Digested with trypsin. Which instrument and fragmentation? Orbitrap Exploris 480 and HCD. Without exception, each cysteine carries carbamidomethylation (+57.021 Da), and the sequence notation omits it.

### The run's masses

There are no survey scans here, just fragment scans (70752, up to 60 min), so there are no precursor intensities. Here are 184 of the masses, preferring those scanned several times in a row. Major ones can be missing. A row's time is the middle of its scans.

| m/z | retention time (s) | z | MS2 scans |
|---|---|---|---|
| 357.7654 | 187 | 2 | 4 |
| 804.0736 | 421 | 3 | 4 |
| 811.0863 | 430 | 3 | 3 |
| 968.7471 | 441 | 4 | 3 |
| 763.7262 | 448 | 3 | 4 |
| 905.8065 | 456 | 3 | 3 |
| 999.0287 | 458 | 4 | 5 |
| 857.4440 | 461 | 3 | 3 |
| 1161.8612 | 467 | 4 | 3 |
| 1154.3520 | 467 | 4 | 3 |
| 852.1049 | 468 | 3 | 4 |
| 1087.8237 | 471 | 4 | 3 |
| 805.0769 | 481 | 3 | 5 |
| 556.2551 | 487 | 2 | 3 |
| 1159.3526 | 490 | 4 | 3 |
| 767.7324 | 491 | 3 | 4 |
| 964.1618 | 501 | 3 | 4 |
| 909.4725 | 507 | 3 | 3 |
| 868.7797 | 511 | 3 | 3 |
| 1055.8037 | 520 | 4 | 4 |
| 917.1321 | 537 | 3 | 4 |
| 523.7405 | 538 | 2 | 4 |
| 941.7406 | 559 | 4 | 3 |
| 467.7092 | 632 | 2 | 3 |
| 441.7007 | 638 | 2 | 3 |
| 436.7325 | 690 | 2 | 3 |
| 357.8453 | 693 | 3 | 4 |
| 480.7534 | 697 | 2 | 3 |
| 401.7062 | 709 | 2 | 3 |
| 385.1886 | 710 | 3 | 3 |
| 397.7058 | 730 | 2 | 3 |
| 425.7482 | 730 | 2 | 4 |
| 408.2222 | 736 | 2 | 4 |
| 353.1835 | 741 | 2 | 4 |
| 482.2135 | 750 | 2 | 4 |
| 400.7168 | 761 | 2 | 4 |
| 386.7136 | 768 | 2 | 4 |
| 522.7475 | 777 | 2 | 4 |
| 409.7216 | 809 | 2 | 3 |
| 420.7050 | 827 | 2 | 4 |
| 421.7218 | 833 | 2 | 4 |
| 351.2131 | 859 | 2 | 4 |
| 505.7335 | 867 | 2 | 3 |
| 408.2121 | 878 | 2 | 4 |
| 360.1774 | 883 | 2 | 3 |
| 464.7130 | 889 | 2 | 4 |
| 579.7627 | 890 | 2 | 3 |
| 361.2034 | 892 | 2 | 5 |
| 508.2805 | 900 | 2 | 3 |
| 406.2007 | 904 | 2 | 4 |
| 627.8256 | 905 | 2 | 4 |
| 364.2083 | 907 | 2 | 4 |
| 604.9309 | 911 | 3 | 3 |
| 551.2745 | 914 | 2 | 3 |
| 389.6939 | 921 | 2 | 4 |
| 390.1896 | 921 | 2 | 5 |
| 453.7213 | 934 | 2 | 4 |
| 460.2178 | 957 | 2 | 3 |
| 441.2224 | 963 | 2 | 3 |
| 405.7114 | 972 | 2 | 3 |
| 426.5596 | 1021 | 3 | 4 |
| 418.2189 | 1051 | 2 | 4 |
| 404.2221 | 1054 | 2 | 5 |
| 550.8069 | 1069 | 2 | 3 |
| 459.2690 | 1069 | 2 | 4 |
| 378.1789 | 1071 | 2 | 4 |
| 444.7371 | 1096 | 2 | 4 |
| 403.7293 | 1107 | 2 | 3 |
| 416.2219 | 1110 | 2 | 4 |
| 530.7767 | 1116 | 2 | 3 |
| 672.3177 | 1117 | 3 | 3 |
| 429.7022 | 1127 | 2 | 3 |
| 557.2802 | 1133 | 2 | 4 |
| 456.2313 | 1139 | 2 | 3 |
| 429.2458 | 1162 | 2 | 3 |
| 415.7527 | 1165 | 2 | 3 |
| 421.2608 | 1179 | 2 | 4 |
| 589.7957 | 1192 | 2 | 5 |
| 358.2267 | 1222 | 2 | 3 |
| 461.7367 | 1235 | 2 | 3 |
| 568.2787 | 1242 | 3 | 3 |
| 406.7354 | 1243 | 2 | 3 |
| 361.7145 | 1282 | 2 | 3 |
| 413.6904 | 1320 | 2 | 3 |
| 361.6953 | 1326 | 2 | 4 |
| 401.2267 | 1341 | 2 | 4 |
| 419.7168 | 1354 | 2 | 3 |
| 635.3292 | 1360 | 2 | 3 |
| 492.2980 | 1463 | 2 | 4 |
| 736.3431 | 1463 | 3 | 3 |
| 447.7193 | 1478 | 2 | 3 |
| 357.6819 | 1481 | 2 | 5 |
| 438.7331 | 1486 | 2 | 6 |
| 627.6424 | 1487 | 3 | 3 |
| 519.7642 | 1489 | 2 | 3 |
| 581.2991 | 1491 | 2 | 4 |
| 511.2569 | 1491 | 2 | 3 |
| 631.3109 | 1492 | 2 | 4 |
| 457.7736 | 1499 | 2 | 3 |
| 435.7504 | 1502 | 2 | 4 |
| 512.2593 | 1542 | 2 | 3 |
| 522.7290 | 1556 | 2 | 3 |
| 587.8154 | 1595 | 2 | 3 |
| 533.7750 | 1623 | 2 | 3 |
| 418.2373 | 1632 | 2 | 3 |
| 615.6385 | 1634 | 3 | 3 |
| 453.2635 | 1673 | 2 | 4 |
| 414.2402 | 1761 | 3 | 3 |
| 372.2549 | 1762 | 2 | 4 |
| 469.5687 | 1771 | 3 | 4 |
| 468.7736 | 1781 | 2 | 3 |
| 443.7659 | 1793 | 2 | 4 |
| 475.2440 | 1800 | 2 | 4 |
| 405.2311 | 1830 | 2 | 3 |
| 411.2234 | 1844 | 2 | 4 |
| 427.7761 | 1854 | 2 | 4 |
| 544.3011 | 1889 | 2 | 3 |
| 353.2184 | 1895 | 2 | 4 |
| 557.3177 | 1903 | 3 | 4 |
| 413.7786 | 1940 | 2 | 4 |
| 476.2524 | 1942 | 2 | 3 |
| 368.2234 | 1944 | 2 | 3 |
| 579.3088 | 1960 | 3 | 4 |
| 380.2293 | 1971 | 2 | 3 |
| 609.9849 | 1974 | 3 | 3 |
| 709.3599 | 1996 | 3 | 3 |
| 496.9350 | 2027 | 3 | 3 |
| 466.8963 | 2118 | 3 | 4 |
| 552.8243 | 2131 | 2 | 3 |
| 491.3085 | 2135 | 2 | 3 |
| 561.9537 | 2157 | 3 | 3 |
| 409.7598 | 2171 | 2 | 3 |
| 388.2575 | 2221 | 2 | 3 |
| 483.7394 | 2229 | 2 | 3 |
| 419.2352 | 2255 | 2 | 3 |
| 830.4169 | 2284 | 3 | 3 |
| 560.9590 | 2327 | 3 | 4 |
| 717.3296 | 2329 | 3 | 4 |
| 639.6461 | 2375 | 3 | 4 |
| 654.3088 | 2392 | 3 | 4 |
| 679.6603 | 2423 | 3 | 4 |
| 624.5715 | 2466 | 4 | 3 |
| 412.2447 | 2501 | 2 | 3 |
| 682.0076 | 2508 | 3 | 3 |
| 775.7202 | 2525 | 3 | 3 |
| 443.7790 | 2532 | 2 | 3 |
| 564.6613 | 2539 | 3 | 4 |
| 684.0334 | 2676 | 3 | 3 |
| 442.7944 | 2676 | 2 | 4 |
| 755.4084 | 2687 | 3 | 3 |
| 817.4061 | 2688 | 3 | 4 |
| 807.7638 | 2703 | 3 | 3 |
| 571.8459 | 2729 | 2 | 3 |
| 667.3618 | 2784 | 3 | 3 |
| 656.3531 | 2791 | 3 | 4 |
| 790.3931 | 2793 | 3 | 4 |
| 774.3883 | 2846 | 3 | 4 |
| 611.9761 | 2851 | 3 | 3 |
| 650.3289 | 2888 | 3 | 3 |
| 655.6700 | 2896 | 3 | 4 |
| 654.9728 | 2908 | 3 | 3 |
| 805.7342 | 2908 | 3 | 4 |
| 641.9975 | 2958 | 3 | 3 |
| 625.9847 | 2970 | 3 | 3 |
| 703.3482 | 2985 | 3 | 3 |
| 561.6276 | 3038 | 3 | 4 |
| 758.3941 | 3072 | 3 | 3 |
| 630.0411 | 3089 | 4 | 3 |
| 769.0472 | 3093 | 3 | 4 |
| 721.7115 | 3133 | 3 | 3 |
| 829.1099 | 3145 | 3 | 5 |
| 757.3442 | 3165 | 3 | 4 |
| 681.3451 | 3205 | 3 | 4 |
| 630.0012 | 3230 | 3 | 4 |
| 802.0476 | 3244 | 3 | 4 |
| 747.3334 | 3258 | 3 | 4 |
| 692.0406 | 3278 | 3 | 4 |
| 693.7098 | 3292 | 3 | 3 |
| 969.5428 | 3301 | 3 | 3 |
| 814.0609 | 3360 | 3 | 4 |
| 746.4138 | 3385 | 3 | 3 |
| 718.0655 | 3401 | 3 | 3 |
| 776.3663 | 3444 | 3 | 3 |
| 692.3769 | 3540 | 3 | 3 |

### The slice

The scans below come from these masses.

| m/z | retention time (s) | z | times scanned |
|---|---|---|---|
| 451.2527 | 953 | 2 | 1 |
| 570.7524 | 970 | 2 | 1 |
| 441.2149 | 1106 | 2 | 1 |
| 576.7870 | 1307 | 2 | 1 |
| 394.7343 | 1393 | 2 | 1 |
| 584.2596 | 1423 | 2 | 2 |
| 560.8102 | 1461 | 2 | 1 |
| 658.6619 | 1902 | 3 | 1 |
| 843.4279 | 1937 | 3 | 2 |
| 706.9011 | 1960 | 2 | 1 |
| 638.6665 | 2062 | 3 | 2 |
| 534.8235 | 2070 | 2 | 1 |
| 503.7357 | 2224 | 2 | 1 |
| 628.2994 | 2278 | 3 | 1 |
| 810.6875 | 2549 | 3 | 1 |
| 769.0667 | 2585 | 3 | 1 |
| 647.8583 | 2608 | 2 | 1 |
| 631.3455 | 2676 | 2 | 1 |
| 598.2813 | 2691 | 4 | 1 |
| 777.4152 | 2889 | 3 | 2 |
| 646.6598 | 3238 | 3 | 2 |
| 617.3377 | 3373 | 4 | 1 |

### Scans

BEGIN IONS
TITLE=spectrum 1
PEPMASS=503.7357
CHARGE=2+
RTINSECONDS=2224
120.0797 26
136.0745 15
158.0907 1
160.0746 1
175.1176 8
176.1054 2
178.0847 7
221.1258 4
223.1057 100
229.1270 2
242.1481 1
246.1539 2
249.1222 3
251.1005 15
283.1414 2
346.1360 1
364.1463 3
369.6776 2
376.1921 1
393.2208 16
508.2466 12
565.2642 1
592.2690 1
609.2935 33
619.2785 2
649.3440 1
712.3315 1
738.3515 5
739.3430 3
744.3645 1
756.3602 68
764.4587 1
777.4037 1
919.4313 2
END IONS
Interpretation: SYFTDFAR [secure]
Matched peaks:
120.0797	imm. F
136.0745	imm. Y
158.0907	y1-NH3
175.1176	y1
221.1258	int. FT-CO
223.1057	a2
229.1270	y2-NH3
246.1539	y2
249.1222	int. FT
251.1005	b2
346.1360	int. FTD-H2O
364.1463	int. FTD
369.6776	y6-H2O(2+)
376.1921	y3-NH3
393.2208	y3
508.2466	y4
592.2690	y5-NH3
609.2935	y5
738.3515	y6-H2O
756.3602	y6
919.4313	y7

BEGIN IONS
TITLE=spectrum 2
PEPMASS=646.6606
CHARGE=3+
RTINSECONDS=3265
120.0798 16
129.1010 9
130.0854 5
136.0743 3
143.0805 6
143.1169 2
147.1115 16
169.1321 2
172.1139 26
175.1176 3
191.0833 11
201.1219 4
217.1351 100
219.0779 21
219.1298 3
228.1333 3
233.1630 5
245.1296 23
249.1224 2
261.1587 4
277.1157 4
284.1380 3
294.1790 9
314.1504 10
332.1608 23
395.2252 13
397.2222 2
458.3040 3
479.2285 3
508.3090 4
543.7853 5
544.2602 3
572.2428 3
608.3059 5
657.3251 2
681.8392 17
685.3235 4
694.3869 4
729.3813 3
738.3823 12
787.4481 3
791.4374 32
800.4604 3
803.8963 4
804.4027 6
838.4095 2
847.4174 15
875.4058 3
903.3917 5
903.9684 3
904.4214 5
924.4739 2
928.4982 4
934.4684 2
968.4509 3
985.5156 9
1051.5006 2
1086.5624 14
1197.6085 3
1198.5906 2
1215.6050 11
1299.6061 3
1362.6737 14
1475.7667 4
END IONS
Interpretation: MLSMLFETGHPWITFK [uncertain]; else MLSMLFETGHPWLTFK [uncertain]
Matched peaks, taking the likeliest candidate:
120.0798	imm. F
129.1010	y1-H2O
130.0854	y1-NH3
147.1115	y1
191.0833	int. SM-CO
201.1219	int. LS
217.1351	a2
219.0779	int. SM
233.1630	int. LF-CO
245.1296	b2
249.1224	int. TF
261.1587	int. LF
277.1157	int. FE
284.1380	int. PW
294.1790	y2
314.1504	b3-H2O
332.1608	b3
395.2252	y3
397.2222	int. PWI
479.2285	int. SMLF
508.3090	y4
543.7853	y9(2+)
608.3059	y10(2+)
681.8392	y11(2+)
694.3869	y5
729.3813	y12-H2O(2+)
738.3823	y12(2+)
791.4374	y6
803.8963	y13(2+)
804.4027	y13(2+)+i
838.4095	y14-H2O(2+)
847.4174	y14(2+)
928.4982	y7
985.5156	y8
1086.5624	y9
1215.6050	y10
1362.6737	y11
1475.7667	y12

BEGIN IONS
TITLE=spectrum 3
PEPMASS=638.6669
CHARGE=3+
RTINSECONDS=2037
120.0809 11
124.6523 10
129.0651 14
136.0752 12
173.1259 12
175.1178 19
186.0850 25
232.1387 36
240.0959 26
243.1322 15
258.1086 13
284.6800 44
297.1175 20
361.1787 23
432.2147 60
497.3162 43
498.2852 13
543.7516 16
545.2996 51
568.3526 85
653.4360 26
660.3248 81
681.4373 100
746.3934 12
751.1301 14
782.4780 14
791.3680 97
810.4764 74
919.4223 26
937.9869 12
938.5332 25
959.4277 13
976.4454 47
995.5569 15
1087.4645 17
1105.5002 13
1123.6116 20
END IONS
Interpretation: RVQIAIEQGQMDLAEGR [secure]
Matched peaks:
175.1178	y1
186.0850	int. QG
232.1387	y2
240.0959	int. EQ-H2O
243.1322	int. IE
258.1086	int. EQ
284.6800	b5(2+)
361.1787	y3
432.2147	y4
497.3162	b4
498.2852	b9(2+)
543.7516	y10-H2O(2+)
545.2996	y5
568.3526	b5
660.3248	y6
681.4373	b6
782.4780	a7
791.3680	y7
810.4764	b7
919.4223	y8
938.5332	b8
976.4454	y9
995.5569	b9
1123.6116	b10

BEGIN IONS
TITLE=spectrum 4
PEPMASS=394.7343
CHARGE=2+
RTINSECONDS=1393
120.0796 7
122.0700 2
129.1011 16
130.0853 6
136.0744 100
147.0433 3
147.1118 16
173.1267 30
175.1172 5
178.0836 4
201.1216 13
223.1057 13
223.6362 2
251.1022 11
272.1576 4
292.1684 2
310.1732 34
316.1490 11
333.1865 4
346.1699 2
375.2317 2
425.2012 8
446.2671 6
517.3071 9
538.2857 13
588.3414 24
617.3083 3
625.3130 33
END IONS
Interpretation: SLAALASR [probable]
Matched peaks:
173.1267	a2
175.1172	y1
201.1216	b2
223.6362	y4(2+)
272.1576	b3
333.1865	y3
446.2671	y4
517.3071	y5
588.3414	y6

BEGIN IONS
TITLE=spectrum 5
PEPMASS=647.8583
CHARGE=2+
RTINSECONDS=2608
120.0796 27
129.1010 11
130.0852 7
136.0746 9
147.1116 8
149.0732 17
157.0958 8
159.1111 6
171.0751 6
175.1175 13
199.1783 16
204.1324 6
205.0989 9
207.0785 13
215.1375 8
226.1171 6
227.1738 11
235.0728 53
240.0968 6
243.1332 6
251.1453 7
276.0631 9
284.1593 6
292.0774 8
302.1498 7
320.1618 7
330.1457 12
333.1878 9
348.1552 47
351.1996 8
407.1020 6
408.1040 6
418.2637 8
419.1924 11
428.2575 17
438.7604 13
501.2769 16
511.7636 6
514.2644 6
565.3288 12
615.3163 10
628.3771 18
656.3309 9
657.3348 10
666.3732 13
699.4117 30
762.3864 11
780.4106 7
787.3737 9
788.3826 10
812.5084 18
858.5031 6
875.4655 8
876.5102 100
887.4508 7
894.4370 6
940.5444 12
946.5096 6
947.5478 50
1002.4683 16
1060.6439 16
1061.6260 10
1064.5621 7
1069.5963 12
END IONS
Interpretation: M[Oxidation]SLAPLTFGTLK [secure]
Matched peaks:
120.0796	imm. F
129.1010	y1-H2O
130.0852	y1-NH3
147.1116	y1
171.0751	b2-CH4SO
207.0785	a2
215.1375	int. LT
235.0728	b2
284.1593	b3-CH4SO
320.1618	a3
330.1457	b3-H2O
348.1552	b3
418.2637	y4
419.1924	b4
438.7604	y8(2+)
565.3288	y5
666.3732	y6
858.5031	y8-H2O
876.5102	y8
947.5478	y9

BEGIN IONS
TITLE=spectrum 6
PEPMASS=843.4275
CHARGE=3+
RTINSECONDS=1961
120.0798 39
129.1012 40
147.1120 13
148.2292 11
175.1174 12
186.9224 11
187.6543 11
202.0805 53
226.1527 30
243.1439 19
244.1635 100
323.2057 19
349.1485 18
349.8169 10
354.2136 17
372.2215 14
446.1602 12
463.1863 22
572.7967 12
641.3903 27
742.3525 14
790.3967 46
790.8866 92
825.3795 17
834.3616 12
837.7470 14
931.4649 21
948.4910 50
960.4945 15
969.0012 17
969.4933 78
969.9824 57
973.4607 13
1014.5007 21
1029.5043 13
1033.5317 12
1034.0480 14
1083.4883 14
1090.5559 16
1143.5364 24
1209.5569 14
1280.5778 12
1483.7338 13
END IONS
Interpretation: SNFNKPLFPPKEDEEN[Deamidated]GLVQPK [probable]
Matched peaks:
120.0798	imm. F
129.1012	y1-H2O
147.1120	y1
202.0805	b2
226.1527	y2-H2O
243.1439	int. NK
244.1635	y2
323.2057	int. PPK
349.1485	b3
354.2136	y3-H2O
372.2215	y3
446.1602	b4-NH3
463.1863	b4
641.3903	y6
742.3525	y13(2+)
790.8866	y14(2+)
837.7470	precursor-NH3(3+)
931.4649	b8-NH3
948.4910	b8
960.4945	y17-H2O(2+)
969.4933	y17(2+)
1014.5007	y9
1029.5043	b18(2+)
1033.5317	y18(2+)
1090.5559	y19(2+)
1483.7338	y13

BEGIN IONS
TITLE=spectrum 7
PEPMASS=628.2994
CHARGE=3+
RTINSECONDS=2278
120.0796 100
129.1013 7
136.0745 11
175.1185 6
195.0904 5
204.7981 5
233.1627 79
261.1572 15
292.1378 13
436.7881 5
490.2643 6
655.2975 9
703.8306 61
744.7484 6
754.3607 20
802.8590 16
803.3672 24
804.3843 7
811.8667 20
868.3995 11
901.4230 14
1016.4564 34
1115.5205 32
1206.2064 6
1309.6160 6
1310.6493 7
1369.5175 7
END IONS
Interpretation: FIDTPGHVDFTYEVSR [probable]
Matched peaks:
120.0796	imm. F
136.0745	imm. Y
175.1185	y1
233.1627	a2
261.1572	b2
292.1378	int. PGH
490.2643	y4
655.2975	y11(2+)
703.8306	y12(2+)
754.3607	y6
802.8590	y14-H2O(2+)
803.3672	y14-NH3(2+)
811.8667	y14(2+)
868.3995	y15(2+)
901.4230	y7
1016.4564	y8
1115.5205	y9
1309.6160	y11

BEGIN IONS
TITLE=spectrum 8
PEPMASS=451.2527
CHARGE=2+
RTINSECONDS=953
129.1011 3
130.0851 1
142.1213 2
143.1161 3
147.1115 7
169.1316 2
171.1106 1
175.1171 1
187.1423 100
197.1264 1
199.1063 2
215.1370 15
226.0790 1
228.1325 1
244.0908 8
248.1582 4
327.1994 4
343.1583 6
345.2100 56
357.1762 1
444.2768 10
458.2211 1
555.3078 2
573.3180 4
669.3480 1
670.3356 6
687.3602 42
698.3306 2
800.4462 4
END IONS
Interpretation: TLNEVPTK [secure]
Matched peaks:
129.1011	y1-H2O
130.0851	y1-NH3
147.1115	y1
171.1106	int. PT-CO
187.1423	a2
197.1264	b2-H2O
199.1063	int. PT
215.1370	b2
226.0790	int. NE-H2O
228.1325	int. LN
244.0908	int. NE
248.1582	y2
327.1994	y3-H2O
343.1583	int. NEV
345.2100	y3
357.1762	int. LNE
444.2768	y4
458.2211	b4
555.3078	y5-H2O
573.3180	y5
669.3480	y6-H2O
670.3356	y6-NH3
687.3602	y6
800.4462	y7

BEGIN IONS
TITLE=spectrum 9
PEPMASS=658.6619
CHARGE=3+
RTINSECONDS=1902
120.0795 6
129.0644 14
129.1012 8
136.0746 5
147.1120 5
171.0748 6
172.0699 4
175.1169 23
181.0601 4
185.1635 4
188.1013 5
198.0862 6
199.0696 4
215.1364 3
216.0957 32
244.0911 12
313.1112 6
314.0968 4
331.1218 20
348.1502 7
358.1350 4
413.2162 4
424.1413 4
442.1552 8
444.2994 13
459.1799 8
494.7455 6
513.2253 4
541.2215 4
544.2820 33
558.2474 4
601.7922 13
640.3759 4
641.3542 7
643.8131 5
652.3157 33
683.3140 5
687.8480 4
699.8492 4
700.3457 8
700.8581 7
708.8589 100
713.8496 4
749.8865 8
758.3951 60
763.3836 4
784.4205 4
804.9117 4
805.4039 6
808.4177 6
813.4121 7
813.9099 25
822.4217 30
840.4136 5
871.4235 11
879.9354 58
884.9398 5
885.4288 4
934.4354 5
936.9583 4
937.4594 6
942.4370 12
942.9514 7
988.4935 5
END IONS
Interpretation: TNDQVLTDVYHEDLRR [secure]
Matched peaks:
136.0746	imm. Y
175.1169	y1
188.1013	a2
198.0862	b2-H2O
199.0696	b2-NH3
215.1364	int. LT
216.0957	b2
244.0911	int. DQ
313.1112	b3-H2O
314.0968	b3-NH3
331.1218	b3
358.1350	int. NDQ
413.2162	y6(2+)
442.1552	b4-NH3
444.2994	y3
459.1799	b4
494.7455	y7(2+)
541.2215	b5-NH3
544.2820	y8(2+)
558.2474	b5
601.7922	y9(2+)
652.3157	y10(2+)
699.8492	y11-H2O(2+)
700.3457	y11-NH3(2+)
708.8589	y11(2+)
749.8865	y12-NH3(2+)
758.3951	y12(2+)
813.4121	y13-H2O(2+)
813.9099	y13-NH3(2+)
822.4217	y13(2+)
871.4235	y14-NH3(2+)
879.9354	y14(2+)
936.9583	y15(2+)
937.4594	y15(2+)+i
988.4935	y7

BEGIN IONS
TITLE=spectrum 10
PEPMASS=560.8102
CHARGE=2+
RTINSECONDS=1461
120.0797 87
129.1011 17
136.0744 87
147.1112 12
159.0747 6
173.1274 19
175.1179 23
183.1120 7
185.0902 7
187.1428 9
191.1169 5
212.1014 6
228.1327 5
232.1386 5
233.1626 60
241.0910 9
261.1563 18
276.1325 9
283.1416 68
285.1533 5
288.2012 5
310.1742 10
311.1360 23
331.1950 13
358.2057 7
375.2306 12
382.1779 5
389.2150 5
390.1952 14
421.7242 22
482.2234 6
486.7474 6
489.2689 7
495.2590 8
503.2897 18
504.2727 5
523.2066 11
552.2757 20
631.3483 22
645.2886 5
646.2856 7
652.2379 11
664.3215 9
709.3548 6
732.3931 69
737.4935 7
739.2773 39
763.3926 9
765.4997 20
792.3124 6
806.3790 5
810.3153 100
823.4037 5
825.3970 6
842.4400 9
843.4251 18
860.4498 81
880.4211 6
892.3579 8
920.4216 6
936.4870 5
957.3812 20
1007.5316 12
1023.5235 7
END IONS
Interpretation: LFQTQQSLR [secure]
Matched peaks:
120.0797	imm. F
175.1179	y1
233.1626	a2
261.1563	b2
276.1325	int. FQ
288.2012	y2
358.2057	y3-NH3
375.2306	y3
389.2150	b3
421.7242	y7-H2O(2+)
495.2590	y8-H2O(2+)
503.2897	y4
631.3483	y5
732.3931	y6
842.4400	y7-H2O
843.4251	y7-NH3
860.4498	y7
1007.5316	y8

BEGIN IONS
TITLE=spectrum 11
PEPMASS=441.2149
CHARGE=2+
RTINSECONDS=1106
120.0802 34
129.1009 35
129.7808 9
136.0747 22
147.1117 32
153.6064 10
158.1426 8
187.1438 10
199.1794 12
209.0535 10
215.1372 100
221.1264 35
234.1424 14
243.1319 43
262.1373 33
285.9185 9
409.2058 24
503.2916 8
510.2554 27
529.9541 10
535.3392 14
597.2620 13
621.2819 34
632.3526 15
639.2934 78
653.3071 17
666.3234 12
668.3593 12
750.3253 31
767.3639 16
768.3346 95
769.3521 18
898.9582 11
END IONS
Interpretation: LEETFDK [secure]
Matched peaks:
120.0802	imm. F
129.1009	y1-H2O
147.1117	y1
215.1372	a2
243.1319	b2
262.1373	y2
409.2058	y3
510.2554	y4
621.2819	y5-H2O
639.2934	y5
750.3253	y6-H2O
768.3346	y6

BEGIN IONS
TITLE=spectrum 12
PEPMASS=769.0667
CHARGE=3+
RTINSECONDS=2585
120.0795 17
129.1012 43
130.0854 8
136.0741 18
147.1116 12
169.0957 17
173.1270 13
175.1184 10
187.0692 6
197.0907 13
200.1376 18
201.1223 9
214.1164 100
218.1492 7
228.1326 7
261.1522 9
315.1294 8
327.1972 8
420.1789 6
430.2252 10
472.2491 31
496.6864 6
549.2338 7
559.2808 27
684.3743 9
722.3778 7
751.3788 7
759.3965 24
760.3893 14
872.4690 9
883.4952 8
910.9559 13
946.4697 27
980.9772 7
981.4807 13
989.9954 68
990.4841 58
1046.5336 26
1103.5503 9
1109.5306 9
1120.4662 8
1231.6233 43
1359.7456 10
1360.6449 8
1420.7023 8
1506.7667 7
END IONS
Interpretation: no confident match

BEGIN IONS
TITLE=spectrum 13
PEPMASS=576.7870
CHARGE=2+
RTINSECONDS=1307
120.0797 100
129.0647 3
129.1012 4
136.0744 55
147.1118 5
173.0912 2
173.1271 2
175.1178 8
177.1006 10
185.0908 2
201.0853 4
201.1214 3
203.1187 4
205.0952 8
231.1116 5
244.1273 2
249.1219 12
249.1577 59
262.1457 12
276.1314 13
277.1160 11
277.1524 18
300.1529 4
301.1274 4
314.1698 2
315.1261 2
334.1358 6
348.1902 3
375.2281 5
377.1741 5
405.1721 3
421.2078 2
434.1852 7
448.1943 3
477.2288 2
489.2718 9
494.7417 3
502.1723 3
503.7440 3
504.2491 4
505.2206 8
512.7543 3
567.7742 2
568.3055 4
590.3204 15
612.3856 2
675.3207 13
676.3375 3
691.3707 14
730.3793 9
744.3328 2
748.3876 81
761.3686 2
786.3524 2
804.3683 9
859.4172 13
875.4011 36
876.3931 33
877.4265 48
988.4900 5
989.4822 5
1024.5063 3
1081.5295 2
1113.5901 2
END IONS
Interpretation: AGFEGTTSINR [secure]
Matched peaks:
120.0797	imm. F
129.0647	b2
173.1271	int. SI-CO
175.1178	y1
177.1006	int. GF-CO
201.1214	int. SI
205.0952	int. GF
249.1219	int. FE-CO
276.1314	b3
277.1160	int. FE
334.1358	int. GFE
405.1721	b4
489.2718	y4
503.7440	y9-H2O(2+)
504.2491	y9-NH3(2+)
512.7543	y9(2+)
567.7742	precursor-H2O(2+)
590.3204	y5
691.3707	y6
730.3793	y7-H2O
748.3876	y7
859.4172	y8-H2O
877.4265	y8
1024.5063	y9
1081.5295	y10

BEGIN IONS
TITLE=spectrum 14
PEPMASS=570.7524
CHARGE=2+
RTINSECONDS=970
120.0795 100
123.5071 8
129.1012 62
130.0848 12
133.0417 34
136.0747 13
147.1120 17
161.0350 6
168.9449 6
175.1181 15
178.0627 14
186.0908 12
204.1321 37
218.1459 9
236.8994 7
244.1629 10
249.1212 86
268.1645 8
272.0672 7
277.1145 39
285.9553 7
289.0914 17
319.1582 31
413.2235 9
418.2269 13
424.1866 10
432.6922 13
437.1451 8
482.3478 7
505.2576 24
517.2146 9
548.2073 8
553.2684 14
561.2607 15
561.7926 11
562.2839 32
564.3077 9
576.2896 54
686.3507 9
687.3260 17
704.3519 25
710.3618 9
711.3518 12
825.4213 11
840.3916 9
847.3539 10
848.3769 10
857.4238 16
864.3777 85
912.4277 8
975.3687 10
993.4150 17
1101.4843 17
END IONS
Interpretation: FECQASVDGK [secure]
Matched peaks:
120.0795	imm. F
129.1012	y1-H2O
130.0848	y1-NH3
133.0417	imm. C(cam)
147.1120	y1
204.1321	y2
249.1212	a2
277.1145	b2
289.0914	int. CQ
319.1582	y3
418.2269	y4
424.1866	y8-NH3(2+)
432.6922	y8(2+)
437.1451	b3
505.2576	y5
576.2896	y6
686.3507	y7-H2O
687.3260	y7-NH3
704.3519	y7
847.3539	y8-NH3
864.3777	y8
993.4150	y9

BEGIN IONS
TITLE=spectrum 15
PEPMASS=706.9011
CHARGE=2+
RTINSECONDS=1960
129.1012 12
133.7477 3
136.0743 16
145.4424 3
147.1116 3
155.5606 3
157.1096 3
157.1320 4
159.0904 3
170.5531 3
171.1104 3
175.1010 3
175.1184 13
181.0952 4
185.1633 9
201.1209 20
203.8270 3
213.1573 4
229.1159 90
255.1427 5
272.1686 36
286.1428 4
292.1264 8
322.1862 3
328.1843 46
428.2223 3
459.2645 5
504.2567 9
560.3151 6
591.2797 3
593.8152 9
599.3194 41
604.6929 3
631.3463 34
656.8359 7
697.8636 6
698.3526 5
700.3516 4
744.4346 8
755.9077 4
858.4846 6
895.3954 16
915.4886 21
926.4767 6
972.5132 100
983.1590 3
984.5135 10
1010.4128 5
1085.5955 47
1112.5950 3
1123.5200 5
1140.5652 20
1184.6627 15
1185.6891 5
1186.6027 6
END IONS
Interpretation: VEVIGGNIATAAAAR [probable]
Matched peaks:
171.1104	int. IG
175.1184	y1
185.1633	int. VI-CO
201.1209	a2
213.1573	int. VI
229.1159	b2
328.1843	b3
459.2645	y5
560.3151	y6
631.3463	y7
744.4346	y8
915.4886	y10
972.5132	y11
1085.5955	y12
1184.6627	y13

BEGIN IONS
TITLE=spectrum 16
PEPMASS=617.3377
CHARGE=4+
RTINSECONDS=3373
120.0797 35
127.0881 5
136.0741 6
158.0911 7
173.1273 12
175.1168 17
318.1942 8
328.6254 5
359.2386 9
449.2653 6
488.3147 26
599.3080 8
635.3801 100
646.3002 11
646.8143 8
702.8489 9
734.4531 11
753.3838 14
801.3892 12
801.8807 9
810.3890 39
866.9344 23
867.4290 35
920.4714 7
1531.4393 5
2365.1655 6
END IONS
Interpretation: FQHLNLENSAHITNLVFSILR [probable]
Matched peaks:
120.0797	imm. F
158.0911	y1-NH3
175.1168	y1
318.1942	y5(2+)
488.3147	y4
635.3801	y5
646.3002	b11(2+)
702.8489	b12(2+)
734.4531	y6
801.3892	b14-H2O(2+)
801.8807	b14-NH3(2+)
810.3890	b14(2+)
866.9344	b15(2+)
867.4290	b15(2+)+i

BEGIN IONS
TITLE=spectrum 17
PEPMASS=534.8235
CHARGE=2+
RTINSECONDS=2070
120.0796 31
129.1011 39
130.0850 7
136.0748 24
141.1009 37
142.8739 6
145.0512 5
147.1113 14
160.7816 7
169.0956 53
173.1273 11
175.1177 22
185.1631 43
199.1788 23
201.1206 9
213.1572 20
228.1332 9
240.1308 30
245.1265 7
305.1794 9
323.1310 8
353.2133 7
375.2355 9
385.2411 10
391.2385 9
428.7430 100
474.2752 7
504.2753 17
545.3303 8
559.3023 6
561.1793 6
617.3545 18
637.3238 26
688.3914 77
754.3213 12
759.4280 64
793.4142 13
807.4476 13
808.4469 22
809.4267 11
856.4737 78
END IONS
Interpretation: LVPAALEISR [secure]
Matched peaks:
141.1009	int. PA-CO
169.0956	int. PA
173.1273	int. IS-CO
175.1177	y1
185.1631	a2
201.1206	int. IS
213.1572	b2
240.1308	int. PAA
353.2133	int. PAAL
375.2355	y3
428.7430	y8(2+)
504.2753	y4
617.3545	y5
688.3914	y6
759.4280	y7
856.4737	y8

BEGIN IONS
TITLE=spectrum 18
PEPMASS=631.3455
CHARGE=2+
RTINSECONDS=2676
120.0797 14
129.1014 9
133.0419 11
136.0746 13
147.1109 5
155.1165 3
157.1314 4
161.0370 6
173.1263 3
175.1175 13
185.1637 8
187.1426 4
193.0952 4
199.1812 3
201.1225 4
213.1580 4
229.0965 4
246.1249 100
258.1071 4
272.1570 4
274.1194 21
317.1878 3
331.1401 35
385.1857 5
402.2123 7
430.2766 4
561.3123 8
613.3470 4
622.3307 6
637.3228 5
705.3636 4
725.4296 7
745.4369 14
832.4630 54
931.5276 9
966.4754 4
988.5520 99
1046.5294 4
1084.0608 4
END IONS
Interpretation: CIGVSLAMIAAR [probable]
Matched peaks:
133.0419	a1
173.1263	int. SL-CO
175.1175	y1
201.1225	int. SL
246.1249	a2
272.1570	int. SLA
274.1194	b2
317.1878	y3
331.1401	b3
430.2766	y4
561.3123	y5
622.3307	precursor-H2O(2+)
745.4369	y7
832.4630	y8
931.5276	y9
988.5520	y10

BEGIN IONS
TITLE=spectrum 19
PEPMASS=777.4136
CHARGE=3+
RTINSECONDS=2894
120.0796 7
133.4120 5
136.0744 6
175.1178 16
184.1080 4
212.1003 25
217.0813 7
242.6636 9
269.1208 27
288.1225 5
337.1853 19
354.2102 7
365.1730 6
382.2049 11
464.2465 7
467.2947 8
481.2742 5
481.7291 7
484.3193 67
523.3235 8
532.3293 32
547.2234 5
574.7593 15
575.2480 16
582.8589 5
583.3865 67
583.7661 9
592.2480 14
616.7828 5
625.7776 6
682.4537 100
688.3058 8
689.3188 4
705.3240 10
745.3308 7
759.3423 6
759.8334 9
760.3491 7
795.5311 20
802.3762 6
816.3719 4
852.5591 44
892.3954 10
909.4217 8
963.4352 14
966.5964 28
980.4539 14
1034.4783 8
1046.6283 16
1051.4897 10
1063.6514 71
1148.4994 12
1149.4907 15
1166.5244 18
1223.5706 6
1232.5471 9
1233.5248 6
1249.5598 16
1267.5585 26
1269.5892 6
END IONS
Interpretation: QYYHIGFAADTPNGLVVPVVR[Methyl] [outside chance]
Matched peaks:
120.0796	imm. F
136.0744	imm. Y
184.1080	int. PN-CO
212.1003	int. PN
217.0813	int. DT
242.6636	y4(2+)
269.1208	int. PNG
382.2049	int. PNGL
467.2947	y4-NH3
481.2742	int. PNGLV
481.7291	b8-H2O(2+)
484.3193	y4
532.3293	y10(2+)
574.7593	b10-H2O(2+)
575.2480	b10-NH3(2+)
582.8589	y11(2+)
583.3865	y5
583.7661	b10(2+)
592.2480	b4
625.7776	b11-NH3(2+)
682.4537	y6
688.3058	b5-NH3
705.3240	b5
745.3308	b6-NH3
759.3423	b14-H2O(2+)
759.8334	b14-NH3(2+)
795.5311	y7
816.3719	b15-NH3(2+)
852.5591	y8
892.3954	b7-NH3
909.4217	b7
963.4352	b8-NH3
966.5964	y9
980.4539	b8
1046.6283	y10-NH3
1051.4897	b9
1063.6514	y10
1148.4994	b10-H2O
1149.4907	b10-NH3
1166.5244	b10
1249.5598	b11-H2O
1267.5585	b11

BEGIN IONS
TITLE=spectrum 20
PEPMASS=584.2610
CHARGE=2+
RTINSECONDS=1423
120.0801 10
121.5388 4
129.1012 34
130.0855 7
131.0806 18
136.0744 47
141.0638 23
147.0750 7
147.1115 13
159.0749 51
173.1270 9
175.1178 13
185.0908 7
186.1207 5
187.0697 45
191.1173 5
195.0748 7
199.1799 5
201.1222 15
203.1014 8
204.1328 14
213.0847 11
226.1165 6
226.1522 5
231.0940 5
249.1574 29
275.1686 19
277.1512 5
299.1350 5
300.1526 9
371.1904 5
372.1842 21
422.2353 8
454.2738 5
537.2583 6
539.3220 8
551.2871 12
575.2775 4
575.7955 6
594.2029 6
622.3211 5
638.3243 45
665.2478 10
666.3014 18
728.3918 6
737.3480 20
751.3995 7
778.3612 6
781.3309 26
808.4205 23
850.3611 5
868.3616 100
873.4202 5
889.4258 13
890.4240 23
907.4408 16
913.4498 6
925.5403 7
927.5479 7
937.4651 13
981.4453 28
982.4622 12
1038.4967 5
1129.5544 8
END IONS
Interpretation: unassigned

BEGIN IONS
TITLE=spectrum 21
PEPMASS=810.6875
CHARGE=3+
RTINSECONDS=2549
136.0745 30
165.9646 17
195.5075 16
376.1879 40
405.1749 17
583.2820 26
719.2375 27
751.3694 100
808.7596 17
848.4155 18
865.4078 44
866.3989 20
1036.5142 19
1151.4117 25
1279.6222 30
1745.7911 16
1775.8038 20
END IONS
Interpretation: SGDNSEEPGDYPFGLNPAGYTSR [uncertain]
Matched peaks:
136.0745	imm. Y
376.1879	y7(2+)
583.2820	y5
719.2375	b7
751.3694	y7
865.4078	y8
1151.4117	b11
1279.6222	y12

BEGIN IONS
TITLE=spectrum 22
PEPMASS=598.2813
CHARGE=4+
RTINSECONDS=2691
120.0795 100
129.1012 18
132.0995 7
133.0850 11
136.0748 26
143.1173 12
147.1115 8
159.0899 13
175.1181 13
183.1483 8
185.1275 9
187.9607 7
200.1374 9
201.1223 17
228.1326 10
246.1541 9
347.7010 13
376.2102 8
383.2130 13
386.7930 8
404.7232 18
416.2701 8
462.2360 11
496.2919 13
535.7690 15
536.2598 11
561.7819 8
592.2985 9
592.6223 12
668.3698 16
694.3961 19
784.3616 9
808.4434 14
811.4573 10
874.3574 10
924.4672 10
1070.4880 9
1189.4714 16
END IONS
Interpretation: EGFETDHYIDIFDGGPTLHAR [probable]
Matched peaks:
120.0795	imm. F
136.0748	imm. Y
175.1181	y1
246.1541	y2
347.7010	y6(2+)
376.2102	y7(2+)
383.2130	y3
404.7232	y8(2+)
462.2360	y9(2+)
496.2919	y4
535.7690	y10(2+)
694.3961	y6
808.4434	y8
1189.4714	b10-H2O

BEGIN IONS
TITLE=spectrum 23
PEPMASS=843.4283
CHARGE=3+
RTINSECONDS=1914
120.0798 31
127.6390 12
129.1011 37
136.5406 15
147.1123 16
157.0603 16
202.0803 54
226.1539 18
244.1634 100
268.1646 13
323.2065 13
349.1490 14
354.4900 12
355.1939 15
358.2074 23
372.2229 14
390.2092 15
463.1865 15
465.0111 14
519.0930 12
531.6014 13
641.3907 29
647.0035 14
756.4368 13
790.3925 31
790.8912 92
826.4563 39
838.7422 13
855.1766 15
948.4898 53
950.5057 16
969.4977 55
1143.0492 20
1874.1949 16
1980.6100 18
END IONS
Same precursor as scan 6. Recurring here: that scan's b4, b8, y1, y2, y3, y6, y14(2+) and y17(2+).
Interpretation: SNFNKPLFPPKEDEEN[Deamidated]GLVQPK [favoured]
Matched peaks:
120.0798	imm. F
129.1011	y1-H2O
147.1123	y1
202.0803	b2
226.1539	y2-H2O
244.1634	y2
323.2065	int. PPK
349.1490	b3
355.1939	y3-NH3
372.2229	y3
390.2092	int. FNK
463.1865	b4
641.3907	y6
756.4368	y7
790.8912	y14(2+)
948.4898	b8
969.4977	y17(2+)
1143.0492	b20(2+)

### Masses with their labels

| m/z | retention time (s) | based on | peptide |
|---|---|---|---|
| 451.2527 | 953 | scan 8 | TLNEVPTK |
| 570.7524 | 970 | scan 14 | FECQASVDGK |
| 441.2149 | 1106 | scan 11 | LEETFDK |
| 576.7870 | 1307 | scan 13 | AGFEGTTSINR |
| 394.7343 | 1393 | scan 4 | SLAALASR |
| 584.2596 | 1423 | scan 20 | unknown |
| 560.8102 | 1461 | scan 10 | LFQTQQSLR |
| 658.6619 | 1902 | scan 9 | TNDQVLTDVYHEDLRR |
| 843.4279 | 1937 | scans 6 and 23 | SNFNKPLFPPKEDEEN[Deamidated]GLVQPK |
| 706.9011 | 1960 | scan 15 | VEVIGGNIATAAAAR |
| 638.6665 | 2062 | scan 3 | RVQIAIEQGQMDLAEGR |
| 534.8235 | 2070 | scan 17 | LVPAALEISR |
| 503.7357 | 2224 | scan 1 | SYFTDFAR |
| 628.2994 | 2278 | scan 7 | FIDTPGHVDFTYEVSR |
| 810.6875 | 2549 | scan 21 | SGDNSEEPGDYPFGLNPAGYTSR (uncertain) |
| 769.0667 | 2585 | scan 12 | unknown |
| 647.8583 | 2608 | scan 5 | M[Oxidation]SLAPLTFGTLK |
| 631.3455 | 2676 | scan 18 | CIGVSLAMIAAR |
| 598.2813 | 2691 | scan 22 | EGFETDHYIDIFDGGPTLHAR |
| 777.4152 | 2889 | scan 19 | QYYHIGFAADTPNGLVVPVVR[Methyl] (only a guess) |
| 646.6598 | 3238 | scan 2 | MLSMLFETGHPWITFK (I or L uncertain) |
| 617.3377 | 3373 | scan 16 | FQHLNLENSAHITNLVFSILR |